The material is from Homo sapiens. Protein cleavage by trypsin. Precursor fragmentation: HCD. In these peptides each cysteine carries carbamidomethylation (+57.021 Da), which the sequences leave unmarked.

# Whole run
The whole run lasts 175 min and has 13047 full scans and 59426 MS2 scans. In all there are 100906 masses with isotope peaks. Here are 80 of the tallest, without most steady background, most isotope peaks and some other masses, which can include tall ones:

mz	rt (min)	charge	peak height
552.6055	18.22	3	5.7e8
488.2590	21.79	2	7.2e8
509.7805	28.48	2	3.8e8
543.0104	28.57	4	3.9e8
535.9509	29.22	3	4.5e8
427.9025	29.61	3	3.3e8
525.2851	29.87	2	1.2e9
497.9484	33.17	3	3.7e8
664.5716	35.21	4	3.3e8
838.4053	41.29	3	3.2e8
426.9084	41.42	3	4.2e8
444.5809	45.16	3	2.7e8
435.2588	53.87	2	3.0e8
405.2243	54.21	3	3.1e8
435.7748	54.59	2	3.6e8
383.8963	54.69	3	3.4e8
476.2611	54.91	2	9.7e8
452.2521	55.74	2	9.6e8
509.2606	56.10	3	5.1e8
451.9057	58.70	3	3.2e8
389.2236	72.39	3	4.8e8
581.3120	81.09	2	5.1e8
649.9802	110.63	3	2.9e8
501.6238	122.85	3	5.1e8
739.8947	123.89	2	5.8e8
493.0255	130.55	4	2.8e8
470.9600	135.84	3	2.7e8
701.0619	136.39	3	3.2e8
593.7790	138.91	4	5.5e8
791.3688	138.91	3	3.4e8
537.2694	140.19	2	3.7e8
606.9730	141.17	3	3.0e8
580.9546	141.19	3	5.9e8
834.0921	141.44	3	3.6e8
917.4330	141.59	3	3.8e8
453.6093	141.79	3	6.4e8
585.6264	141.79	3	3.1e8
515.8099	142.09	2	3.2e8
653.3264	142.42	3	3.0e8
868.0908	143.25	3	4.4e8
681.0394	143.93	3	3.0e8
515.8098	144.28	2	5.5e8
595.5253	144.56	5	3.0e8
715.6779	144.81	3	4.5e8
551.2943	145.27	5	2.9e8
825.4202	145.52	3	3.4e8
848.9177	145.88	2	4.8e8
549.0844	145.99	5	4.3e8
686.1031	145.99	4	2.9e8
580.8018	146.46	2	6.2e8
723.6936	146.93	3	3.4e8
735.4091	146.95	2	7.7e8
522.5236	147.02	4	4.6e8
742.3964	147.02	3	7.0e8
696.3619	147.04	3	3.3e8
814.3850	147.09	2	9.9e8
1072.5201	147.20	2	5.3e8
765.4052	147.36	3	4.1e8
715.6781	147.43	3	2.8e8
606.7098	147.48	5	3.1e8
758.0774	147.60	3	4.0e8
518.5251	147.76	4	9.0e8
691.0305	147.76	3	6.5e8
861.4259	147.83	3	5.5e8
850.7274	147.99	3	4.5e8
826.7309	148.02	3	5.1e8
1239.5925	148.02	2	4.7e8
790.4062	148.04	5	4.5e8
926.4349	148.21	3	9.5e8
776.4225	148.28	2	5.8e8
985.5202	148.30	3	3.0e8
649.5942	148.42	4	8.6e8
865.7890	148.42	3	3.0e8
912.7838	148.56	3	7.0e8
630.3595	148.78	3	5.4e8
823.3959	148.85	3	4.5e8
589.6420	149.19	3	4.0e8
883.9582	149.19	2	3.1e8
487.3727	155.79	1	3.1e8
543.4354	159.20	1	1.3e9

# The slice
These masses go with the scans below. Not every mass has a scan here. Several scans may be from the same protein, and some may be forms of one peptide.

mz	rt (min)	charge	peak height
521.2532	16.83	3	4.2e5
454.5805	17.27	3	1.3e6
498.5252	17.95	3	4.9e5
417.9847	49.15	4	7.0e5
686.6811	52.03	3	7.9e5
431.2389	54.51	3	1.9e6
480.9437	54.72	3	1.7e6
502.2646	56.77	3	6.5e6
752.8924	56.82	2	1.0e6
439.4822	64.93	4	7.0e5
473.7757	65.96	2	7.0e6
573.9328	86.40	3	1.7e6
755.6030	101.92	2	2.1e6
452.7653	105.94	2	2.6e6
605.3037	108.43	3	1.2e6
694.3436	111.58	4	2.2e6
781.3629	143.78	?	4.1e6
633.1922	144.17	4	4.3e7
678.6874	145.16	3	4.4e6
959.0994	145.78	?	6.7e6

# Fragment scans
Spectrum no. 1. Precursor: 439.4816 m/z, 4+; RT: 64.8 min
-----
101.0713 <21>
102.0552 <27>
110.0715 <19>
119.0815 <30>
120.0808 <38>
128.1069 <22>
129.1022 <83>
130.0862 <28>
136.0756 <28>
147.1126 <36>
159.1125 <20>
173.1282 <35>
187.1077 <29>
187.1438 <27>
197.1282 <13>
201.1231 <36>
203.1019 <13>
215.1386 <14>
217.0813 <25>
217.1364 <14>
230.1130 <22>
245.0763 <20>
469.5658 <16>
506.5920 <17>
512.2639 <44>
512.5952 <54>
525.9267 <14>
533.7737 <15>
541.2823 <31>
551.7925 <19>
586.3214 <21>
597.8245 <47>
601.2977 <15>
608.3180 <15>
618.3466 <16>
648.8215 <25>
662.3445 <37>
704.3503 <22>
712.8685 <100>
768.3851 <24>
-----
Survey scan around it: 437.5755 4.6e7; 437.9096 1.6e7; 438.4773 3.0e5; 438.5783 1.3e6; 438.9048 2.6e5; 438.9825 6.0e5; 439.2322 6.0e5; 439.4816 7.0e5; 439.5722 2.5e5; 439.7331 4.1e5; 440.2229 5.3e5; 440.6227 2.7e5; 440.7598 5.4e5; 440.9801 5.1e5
Possible identities:
1. VTQTELMRESFRQK picked at isotope +2 [highly likely]
Source protein: A-kinase anchor protein 9 (AKAP9, Q99996)
Assignments:
147.1126	y_1
541.2823	y_8^2+
597.8245	y_9^2+
662.3445	y_10^2+
712.8685	y_11^2+
201.1231	b_2
129.1022	y_1-H2O
130.0862	y_1-NH3
704.3503	y_11-NH3^2+
768.3851	y_12-NH3^2+
173.1282	a_2
101.0713	imm Q
102.0552	imm E
120.0808	imm F

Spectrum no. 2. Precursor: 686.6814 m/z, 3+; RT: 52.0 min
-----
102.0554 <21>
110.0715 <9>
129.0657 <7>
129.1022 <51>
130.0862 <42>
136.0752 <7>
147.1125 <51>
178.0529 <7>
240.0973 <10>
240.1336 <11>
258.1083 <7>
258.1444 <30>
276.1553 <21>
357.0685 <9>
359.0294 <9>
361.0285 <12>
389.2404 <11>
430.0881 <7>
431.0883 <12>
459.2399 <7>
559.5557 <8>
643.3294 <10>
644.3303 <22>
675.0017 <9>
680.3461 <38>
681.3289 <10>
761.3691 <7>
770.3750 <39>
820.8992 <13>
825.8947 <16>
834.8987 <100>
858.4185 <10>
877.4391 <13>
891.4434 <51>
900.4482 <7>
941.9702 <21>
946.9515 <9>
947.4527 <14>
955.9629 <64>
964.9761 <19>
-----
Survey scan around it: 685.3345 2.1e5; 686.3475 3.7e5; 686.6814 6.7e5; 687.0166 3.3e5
Possible identities:
1. EQLQRDIQERNEEIEK picked at isotope +1 [highly likely]
Source protein: A-kinase anchor protein 9 (AKAP9, Q99996)
Assignments:
147.1125	y_1
276.1553	y_2
389.2404	y_3
761.3691	y_6
459.2399	y_7^2+
644.3303	y_10^2+
643.3294	y_15^3+
258.1083	b_2
770.3750	b_6
834.8987	b_13^2+
891.4434	b_14^2+
955.9629	b_15^2+
129.1022	y_1-H2O
130.0862	y_1-NH3
258.1444	y_2-H2O
240.0973	b_2-H2O
825.8947	b_13-H2O^2+
946.9515	b_15-H2O^2+
947.4527	b_15-NH3^2+
102.0554	a_1
680.3461	prec-H2O^3+

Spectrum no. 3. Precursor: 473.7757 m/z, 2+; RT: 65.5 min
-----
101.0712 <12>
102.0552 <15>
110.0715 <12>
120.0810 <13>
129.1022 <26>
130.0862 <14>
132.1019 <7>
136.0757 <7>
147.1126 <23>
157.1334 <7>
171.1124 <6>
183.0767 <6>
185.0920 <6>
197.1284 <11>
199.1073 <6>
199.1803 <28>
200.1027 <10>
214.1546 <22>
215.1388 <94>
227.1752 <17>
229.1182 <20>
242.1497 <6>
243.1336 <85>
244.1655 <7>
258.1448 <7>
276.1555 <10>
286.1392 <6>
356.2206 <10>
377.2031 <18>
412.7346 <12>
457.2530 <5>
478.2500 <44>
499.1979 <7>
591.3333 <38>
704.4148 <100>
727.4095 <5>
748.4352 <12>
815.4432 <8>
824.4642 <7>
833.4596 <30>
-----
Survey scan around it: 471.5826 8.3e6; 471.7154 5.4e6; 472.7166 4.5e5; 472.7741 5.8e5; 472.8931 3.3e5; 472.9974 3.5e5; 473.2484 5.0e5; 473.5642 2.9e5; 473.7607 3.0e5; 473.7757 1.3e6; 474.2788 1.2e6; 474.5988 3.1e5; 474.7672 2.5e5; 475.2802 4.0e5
Possible identities:
1. LELETTLK [more likely than not]
Source protein: A-kinase anchor protein 9 (AKAP9, Q99996), if the peptide is right
Assignments:
147.1126	y_1
591.3333	y_5
704.4148	y_6
833.4596	y_7
243.1336	b_2
356.2206	b_3
129.1022	y_1-H2O
130.0862	y_1-NH3
815.4432	y_7-H2O
215.1388	a_2
102.0552	imm E

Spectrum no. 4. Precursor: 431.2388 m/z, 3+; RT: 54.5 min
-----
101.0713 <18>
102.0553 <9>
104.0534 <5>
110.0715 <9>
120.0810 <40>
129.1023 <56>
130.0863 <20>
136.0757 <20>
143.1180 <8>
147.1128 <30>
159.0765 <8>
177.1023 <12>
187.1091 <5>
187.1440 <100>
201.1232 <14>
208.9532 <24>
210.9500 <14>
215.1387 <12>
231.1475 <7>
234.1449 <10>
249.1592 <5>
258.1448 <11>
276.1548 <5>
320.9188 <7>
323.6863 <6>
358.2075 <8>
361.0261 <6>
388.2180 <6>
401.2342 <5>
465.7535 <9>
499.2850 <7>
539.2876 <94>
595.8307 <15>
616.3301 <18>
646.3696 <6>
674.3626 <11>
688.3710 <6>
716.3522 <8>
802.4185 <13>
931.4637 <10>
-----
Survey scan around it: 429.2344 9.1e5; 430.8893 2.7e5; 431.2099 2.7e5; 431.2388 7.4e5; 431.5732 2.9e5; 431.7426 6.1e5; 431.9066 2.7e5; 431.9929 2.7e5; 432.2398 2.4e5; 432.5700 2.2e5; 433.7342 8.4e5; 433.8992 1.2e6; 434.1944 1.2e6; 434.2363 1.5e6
Possible identities:
1. TLFERQIQEK [almost certain]
Source protein: A-kinase anchor protein 9 (AKAP9, Q99996)
Assignments:
147.1128	y_1
276.1548	y_2
401.2342	y_6^2+
465.7535	y_7^2+
539.2876	y_8^2+
595.8307	y_9^2+
215.1387	b_2
129.1023	y_1-H2O
130.0863	y_1-NH3
258.1448	y_2-H2O
499.2850	y_4-H2O
187.1440	a_2
101.0713	imm Q
102.0553	imm E
120.0810	imm F

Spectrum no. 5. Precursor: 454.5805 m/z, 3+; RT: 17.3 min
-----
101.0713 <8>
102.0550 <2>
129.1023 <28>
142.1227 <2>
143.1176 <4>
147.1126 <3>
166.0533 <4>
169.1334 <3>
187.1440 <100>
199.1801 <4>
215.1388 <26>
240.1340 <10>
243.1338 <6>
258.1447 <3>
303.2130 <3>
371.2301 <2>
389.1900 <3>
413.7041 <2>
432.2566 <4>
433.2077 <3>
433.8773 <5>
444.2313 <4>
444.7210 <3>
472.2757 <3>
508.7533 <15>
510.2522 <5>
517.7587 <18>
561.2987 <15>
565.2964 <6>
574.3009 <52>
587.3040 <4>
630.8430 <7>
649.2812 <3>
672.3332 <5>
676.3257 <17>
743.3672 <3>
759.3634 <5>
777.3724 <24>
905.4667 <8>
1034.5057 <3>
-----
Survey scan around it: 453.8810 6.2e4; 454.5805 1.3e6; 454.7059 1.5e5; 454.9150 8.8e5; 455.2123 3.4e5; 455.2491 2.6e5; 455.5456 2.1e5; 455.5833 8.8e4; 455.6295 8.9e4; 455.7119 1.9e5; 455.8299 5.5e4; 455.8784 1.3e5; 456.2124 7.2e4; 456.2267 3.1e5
Possible identities:
1. TLIEKTN(deam)EERK [almost certain]
Source protein: Clusterin (CLU, P10909)
Assignments:
147.1126	y_1
303.2130	y_2
432.2566	y_3
561.2987	y_4
676.3257	y_5
777.3724	y_6
389.1900	y_6^2+
905.4667	y_7
1034.5057	y_8
517.7587	y_8^2+
574.3009	y_9^2+
630.8430	y_10^2+
215.1388	b_2
129.1023	y_1-H2O
759.3634	y_6-H2O
444.2313	y_7-H2O^2+
444.7210	y_7-NH3^2+
508.7533	y_8-H2O^2+
565.2964	y_9-H2O^2+
187.1440	a_2
240.1340	EK-H2O internal
243.1338	IE internal
258.1447	EK internal
371.2301	IEK internal
472.2757	IEKT internal
102.0550	imm E

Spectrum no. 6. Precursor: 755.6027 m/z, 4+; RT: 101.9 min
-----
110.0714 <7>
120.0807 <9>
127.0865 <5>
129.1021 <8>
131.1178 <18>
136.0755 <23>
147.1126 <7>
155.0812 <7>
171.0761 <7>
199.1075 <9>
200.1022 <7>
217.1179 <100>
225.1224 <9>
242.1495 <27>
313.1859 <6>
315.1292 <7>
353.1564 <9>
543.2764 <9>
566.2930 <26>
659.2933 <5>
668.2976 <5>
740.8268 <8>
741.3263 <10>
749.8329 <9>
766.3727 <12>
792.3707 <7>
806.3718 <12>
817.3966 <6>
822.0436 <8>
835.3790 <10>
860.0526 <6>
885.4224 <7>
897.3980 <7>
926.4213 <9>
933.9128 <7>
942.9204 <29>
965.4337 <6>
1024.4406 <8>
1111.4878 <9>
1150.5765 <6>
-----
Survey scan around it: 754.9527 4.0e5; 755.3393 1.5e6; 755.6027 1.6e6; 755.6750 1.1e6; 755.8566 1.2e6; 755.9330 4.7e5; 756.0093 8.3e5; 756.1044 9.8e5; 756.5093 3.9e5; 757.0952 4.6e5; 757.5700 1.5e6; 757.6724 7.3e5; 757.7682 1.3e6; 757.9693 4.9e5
Possible identities:
1. LQAQDAGIYECHTPSTDTRYLGSYSGK picked at isotope +1 [highly likely]
Source protein: Immunoglobulin superfamily member 8 (IGSF8, Q969P0)
Assignments:
147.1126	y_1
566.2930	y_10^2+
766.3727	y_14^2+
885.4224	y_16^2+
965.4337	y_17^2+
1111.4878	y_19^2+
741.3263	y_19^3+
860.0526	y_23^3+
926.4213	y_25^3+
242.1495	b_2
313.1859	b_3
129.1021	y_1-H2O
225.1224	b_2-NH3
315.1292	AQD internal
110.0714	imm H
136.0755	imm Y

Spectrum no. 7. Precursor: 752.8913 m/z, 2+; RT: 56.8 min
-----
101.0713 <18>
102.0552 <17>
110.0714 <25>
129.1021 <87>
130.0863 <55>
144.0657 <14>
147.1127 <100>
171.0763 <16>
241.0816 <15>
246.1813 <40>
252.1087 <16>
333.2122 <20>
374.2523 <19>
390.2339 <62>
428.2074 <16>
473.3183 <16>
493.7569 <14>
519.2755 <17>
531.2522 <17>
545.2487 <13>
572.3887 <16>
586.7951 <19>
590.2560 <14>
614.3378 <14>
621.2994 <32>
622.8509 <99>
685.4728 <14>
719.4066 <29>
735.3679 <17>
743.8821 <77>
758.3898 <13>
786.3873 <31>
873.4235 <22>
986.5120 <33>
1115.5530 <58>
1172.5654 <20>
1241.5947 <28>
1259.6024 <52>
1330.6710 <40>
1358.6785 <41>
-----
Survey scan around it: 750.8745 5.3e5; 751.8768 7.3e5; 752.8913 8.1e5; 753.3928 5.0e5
Possible identities:
1. MEQRQISLEGSVK [almost certain]
Source protein: Caveolae-associated protein 2 (CAVIN2, O95810)
Assignments:
147.1127	y_1
246.1813	y_2
333.2122	y_3
390.2339	y_4
519.2755	y_5
622.8509	y_11^2+
545.2487	b_4
786.3873	b_6
873.4235	b_7
986.5120	b_8
493.7569	b_8^2+
1115.5530	b_9
1172.5654	b_10
586.7951	b_10^2+
1259.6024	b_11
1358.6785	b_12
129.1021	y_1-H2O
130.0863	y_1-NH3
614.3378	y_11-NH3^2+
428.2074	b_7-H2O^2+
1241.5947	b_11-H2O
621.2994	b_11-H2O^2+
1330.6710	a_12
743.8821	prec-H2O^2+
101.0713	imm Q
102.0552	imm E

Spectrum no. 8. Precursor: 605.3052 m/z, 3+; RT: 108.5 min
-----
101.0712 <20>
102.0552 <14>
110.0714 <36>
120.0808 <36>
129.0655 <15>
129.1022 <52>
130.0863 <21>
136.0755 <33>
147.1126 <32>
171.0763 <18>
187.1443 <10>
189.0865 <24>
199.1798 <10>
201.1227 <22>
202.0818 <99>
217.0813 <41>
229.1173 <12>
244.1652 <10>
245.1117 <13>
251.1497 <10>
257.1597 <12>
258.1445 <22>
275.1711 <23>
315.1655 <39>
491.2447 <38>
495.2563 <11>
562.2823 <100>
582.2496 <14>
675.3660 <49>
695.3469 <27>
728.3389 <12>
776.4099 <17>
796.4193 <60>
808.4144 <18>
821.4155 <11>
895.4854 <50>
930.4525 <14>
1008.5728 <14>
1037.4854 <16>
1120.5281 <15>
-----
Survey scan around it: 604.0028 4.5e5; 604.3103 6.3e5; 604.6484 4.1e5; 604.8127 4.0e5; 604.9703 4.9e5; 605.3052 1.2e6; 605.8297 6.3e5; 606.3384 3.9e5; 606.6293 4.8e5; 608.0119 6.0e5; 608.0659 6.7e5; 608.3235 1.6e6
Possible identities:
1. TDEVHLLNDTLASEQK picked at isotope +1 [almost certain]
Source protein: A-kinase anchor protein 9 (AKAP9, Q99996)
Assignments:
147.1126	y_1
275.1711	y_2
491.2447	y_4
562.2823	y_5
675.3660	y_6
776.4099	y_7
217.0813	b_2
582.2496	b_5
808.4144	b_7
1037.4854	b_9
129.1022	y_1-H2O
130.0863	y_1-NH3
257.1597	y_2-H2O
258.1445	y_2-NH3
1120.5281	b_10-H2O
189.0865	a_2
201.1227	EV-CO internal
229.1173	EV internal
251.1497	HL internal
101.0712	imm Q
102.0552	imm E
110.0714	imm H

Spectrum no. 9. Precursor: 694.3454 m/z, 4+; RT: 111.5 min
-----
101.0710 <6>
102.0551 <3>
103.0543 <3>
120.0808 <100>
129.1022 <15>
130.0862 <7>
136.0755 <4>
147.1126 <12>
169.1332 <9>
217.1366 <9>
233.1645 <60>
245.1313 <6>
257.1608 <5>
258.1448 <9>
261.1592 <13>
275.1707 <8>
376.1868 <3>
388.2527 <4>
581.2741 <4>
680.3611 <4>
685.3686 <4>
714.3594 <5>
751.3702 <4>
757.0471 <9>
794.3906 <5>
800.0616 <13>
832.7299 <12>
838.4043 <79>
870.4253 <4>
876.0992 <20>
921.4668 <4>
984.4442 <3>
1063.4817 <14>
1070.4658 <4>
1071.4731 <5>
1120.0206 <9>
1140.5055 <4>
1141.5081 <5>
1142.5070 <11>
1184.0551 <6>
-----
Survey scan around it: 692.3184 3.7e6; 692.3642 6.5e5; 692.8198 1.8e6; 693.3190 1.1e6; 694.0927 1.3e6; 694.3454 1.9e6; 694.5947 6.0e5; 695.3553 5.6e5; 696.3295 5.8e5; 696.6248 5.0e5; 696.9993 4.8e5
Possible identities:
1. FLDEQAIDREHERDVFQQEIQK picked at isotope +1 [highly likely]
Source protein: A-kinase anchor protein 9 (AKAP9, Q99996)
Assignments:
147.1126	y_1
275.1707	y_2
388.2527	y_3
921.4668	y_14^2+
714.3594	y_17^3+
757.0471	y_18^3+
800.0616	y_19^3+
838.4043	y_20^3+
876.0992	y_21^3+
261.1592	b_2
376.1868	b_3
129.1022	y_1-H2O
130.0862	y_1-NH3
257.1608	y_2-H2O
258.1448	y_2-NH3
1120.0206	b_18-H2O^2+
233.1645	a_2
101.0710	imm Q
102.0551	imm E
120.0808	imm F

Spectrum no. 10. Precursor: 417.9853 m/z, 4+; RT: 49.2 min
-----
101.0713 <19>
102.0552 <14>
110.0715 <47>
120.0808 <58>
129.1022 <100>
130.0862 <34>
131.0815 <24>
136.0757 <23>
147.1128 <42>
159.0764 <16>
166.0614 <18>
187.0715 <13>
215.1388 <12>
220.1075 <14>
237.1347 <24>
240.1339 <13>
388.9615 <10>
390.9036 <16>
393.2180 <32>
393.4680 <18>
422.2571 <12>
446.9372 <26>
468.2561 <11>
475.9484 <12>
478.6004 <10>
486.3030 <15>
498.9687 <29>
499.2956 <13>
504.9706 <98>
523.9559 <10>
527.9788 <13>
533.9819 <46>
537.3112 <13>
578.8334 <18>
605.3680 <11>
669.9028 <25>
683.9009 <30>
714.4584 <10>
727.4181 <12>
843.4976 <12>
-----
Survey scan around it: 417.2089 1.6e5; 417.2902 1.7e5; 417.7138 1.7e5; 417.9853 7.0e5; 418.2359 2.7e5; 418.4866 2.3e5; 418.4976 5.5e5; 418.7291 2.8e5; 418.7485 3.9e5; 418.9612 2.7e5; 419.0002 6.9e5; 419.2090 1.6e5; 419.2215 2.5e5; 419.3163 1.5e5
Possible identities:
1. VHFDAQKEIVRAQK [almost certain]
Source protein: DnaJ homolog subfamily C member 28 (DNAJC28, Q9NX36)
Assignments:
147.1128	y_1
714.4584	y_6
843.4976	y_7
422.2571	y_7^2+
486.3030	y_8^2+
390.9036	y_10^3+
523.9559	y_13^3+
393.2180	y_13^4+
237.1347	b_2
129.1022	y_1-H2O
130.0862	y_1-NH3
101.0713	imm Q
102.0552	imm E
110.0715	imm H
120.0808	imm F
393.4680	y_13^4+ isotope

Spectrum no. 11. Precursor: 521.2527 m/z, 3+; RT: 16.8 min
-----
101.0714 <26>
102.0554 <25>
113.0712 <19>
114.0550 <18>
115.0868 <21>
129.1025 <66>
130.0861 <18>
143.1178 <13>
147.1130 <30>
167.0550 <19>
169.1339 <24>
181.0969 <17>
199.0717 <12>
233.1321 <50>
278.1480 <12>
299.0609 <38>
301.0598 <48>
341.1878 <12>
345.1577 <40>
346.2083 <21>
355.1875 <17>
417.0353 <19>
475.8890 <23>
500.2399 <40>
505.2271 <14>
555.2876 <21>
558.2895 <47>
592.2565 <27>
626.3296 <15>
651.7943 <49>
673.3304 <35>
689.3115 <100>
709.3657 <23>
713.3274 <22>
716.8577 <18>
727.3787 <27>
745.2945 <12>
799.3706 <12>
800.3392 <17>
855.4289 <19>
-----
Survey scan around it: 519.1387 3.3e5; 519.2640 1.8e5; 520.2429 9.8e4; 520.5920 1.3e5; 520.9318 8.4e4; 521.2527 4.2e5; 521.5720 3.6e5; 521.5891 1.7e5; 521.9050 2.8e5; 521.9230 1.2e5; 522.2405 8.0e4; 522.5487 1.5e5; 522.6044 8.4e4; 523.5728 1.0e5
Possible identities:
1. ESSLRATQPSENDK [highly likely]
Source protein: A-kinase anchor protein 9 (AKAP9, Q99996)
Assignments:
147.1130	y_1
505.2271	y_4
592.2565	y_5
689.3115	y_6
345.1577	y_6^2+
673.3304	y_12^2+
716.8577	y_13^2+
129.1025	y_1-H2O
130.0861	y_1-NH3
799.3706	y_7-H2O
800.3392	y_7-NH3
199.0717	b_2-H2O
555.2876	b_5-H2O
278.1480	b_5-H2O^2+
626.3296	b_6-H2O
727.3787	b_7-H2O
855.4289	b_8-H2O
102.0554	a_1
101.0714	imm Q

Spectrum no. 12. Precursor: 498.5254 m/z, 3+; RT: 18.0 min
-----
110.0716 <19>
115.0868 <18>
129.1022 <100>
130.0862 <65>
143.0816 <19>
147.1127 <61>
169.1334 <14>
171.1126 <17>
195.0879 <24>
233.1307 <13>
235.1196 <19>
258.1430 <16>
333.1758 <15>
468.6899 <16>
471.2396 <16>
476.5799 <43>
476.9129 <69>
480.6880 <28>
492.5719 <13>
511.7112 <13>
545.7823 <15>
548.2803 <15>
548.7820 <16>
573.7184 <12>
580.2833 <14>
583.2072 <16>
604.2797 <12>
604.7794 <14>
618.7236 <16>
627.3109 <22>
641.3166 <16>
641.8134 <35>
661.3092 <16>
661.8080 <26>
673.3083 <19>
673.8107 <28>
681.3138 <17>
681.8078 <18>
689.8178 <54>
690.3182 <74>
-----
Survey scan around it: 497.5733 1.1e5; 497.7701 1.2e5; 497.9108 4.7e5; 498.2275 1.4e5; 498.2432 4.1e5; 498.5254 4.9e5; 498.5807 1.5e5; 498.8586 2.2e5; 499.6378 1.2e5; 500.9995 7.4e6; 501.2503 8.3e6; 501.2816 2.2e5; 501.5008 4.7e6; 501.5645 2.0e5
Possible identities: no reliable match

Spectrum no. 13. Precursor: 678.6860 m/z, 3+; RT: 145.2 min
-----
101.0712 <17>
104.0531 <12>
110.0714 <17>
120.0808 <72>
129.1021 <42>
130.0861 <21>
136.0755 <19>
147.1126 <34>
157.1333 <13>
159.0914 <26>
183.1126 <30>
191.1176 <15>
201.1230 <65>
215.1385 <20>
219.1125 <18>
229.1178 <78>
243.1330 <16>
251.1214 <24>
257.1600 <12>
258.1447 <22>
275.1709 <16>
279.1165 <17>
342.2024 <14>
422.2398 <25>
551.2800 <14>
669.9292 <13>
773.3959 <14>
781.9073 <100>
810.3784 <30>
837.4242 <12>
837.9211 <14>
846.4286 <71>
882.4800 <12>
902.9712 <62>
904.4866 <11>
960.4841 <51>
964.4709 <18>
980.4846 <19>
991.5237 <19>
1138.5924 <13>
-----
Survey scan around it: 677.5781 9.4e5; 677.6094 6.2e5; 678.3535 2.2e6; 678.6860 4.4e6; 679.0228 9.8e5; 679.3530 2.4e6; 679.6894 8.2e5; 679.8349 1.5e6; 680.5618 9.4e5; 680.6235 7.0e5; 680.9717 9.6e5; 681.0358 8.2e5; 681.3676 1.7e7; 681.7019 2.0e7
Possible identities:
1. LDLEGQRLQGIMQEFQK picked at isotope +1 [almost certain]
Source protein: A-kinase anchor protein 9 (AKAP9, Q99996)
Assignments:
147.1126	y_1
275.1709	y_2
422.2398	y_3
551.2800	y_4
810.3784	y_6
980.4846	y_8
781.9073	y_13^2+
846.4286	y_14^2+
902.9712	y_15^2+
960.4841	y_16^2+
229.1178	b_2
342.2024	b_3
129.1021	y_1-H2O
130.0861	y_1-NH3
257.1600	y_2-H2O
258.1447	y_2-NH3
773.3959	y_13-NH3^2+
837.4242	y_14-H2O^2+
837.9211	y_14-NH3^2+
201.1230	a_2
215.1385	LE-CO internal
243.1330	LE internal
101.0712	imm Q
104.0531	imm M
120.0808	imm F

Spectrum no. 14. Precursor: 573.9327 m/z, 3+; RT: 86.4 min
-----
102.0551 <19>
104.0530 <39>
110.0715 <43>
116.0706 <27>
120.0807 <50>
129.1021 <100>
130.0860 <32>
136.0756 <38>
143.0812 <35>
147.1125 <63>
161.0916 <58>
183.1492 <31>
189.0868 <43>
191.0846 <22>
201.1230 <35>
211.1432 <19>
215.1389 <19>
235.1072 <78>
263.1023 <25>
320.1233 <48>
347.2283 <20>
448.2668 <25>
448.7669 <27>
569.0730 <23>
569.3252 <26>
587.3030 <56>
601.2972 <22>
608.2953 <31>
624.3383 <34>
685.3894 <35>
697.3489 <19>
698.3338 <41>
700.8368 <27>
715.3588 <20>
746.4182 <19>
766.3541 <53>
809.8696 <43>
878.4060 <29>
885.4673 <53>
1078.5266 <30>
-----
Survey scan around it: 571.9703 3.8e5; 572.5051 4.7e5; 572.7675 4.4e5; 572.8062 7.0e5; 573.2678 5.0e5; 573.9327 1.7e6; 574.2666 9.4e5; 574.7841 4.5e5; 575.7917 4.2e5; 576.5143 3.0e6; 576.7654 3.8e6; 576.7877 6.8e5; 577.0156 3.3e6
Possible identities:
1. TSMNAHSLSEEADSLK [almost certain]
Source protein: A-kinase anchor protein 9 (AKAP9, Q99996)
Assignments:
147.1125	y_1
347.2283	y_3
878.4060	y_8
1078.5266	y_10
608.2953	y_11^2+
700.8368	y_13^2+
766.3541	y_14^2+
809.8696	y_15^2+
189.0868	b_2
320.1233	b_3
129.1021	y_1-H2O
130.0860	y_1-NH3
161.0916	a_2
102.0551	imm E
104.0530	imm M
110.0715	imm H

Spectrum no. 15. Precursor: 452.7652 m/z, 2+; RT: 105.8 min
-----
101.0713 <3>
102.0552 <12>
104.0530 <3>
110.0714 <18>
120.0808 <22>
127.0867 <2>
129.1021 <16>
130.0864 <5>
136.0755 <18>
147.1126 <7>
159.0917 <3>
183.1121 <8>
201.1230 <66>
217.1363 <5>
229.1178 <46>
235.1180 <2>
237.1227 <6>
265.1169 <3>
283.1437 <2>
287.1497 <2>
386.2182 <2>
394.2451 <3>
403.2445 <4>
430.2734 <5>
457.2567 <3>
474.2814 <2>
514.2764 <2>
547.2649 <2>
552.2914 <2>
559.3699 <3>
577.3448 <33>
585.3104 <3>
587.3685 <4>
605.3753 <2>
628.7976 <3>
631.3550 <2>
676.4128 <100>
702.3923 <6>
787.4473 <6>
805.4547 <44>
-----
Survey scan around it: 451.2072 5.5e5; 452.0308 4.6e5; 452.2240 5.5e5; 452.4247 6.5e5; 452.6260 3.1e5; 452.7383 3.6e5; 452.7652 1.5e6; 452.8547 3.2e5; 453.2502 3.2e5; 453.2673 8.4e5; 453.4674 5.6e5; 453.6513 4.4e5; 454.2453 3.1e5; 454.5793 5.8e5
Possible identities:
1. VEVFRALA [almost certain]
Source protein: Intraflagellar transport protein 27 homolog (IFT27, Q9BW83)
Assignments:
430.2734	y_4
577.3448	y_5
676.4128	y_6
805.4547	y_7
229.1178	b_2
631.3550	b_5
702.3923	b_6
787.4473	y_7-H2O
201.1230	a_2
403.2445	VFR internal
474.2814	VFRA internal
102.0552	imm E
120.0808	imm F

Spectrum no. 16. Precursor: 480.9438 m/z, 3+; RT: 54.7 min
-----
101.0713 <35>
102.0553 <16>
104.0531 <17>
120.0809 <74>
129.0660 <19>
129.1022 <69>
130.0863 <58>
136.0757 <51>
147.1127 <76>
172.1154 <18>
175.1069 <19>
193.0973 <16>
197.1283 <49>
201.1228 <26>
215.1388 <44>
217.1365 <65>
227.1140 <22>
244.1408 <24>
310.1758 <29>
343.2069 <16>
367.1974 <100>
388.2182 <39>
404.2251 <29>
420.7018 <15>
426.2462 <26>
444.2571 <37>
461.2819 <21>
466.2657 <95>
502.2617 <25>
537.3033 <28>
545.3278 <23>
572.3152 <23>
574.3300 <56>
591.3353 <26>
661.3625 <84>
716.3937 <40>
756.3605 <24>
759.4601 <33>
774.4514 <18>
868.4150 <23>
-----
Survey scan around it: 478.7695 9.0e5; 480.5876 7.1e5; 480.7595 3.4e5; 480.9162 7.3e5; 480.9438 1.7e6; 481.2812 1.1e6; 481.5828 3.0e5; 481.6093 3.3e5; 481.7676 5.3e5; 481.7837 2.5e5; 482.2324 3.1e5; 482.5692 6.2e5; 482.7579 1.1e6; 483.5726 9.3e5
Possible identities:
1. EIQNAVNGVKQIK [about even]
Source protein: Clusterin (CLU, P10909), if the peptide is right
Assignments:
147.1127	y_1
129.1022	y_1-H2O
130.0863	y_1-NH3
591.3353	y_11-NH3^2+
102.0553	a_1
215.1388	a_2
101.0713	imm Q

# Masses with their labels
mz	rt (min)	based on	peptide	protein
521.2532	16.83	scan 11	ESSLRATQPSENDK	AKAP9
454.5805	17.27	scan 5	TLIEKTN(deam)EERK	CLU
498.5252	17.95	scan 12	unknown	-
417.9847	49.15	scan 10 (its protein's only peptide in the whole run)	VHFDAQKEIVRAQK	DNAJC28 (rests on one peptide)
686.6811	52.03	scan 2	EQLQRDIQERNEEIEK picked at isotope +1	AKAP9
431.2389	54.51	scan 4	TLFERQIQEK	AKAP9
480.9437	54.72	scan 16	EIQNAVNGVKQIK (uncertain)	CLU, if the peptide is right
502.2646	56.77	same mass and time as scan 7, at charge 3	MEQRQISLEGSVK	CAVIN2
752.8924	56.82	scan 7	MEQRQISLEGSVK	CAVIN2
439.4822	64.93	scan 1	VTQTELMRESFRQK picked at isotope +2	AKAP9
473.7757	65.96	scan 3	LELETTLK (uncertain)	AKAP9, if the peptide is right
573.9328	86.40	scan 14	TSMNAHSLSEEADSLK	AKAP9
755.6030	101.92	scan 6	LQAQDAGIYECHTPSTDTRYLGSYSGK picked at isotope +1	IGSF8
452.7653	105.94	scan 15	VEVFRALA	IFT27
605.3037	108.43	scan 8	TDEVHLLNDTLASEQK picked at isotope +1	AKAP9
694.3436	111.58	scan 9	FLDEQAIDREHERDVFQQEIQK picked at isotope +1	AKAP9
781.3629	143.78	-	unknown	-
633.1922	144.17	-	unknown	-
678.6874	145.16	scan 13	LDLEGQRLQGIMQEFQK picked at isotope +1	AKAP9
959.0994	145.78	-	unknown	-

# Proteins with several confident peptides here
- Scans 1, 2, 4, 8, 9, 11, 13 and 14: 8 peptides of A-kinase anchor protein 9 (AKAP9, Q99996). These scans cover residues 1081-1094, 1873-1886, 1932-1941, 2068-2089, 2133-2148, 2370-2385, 3200-3215 and 3429-3445 of its 3907 residues. Scan 3 may belong here too.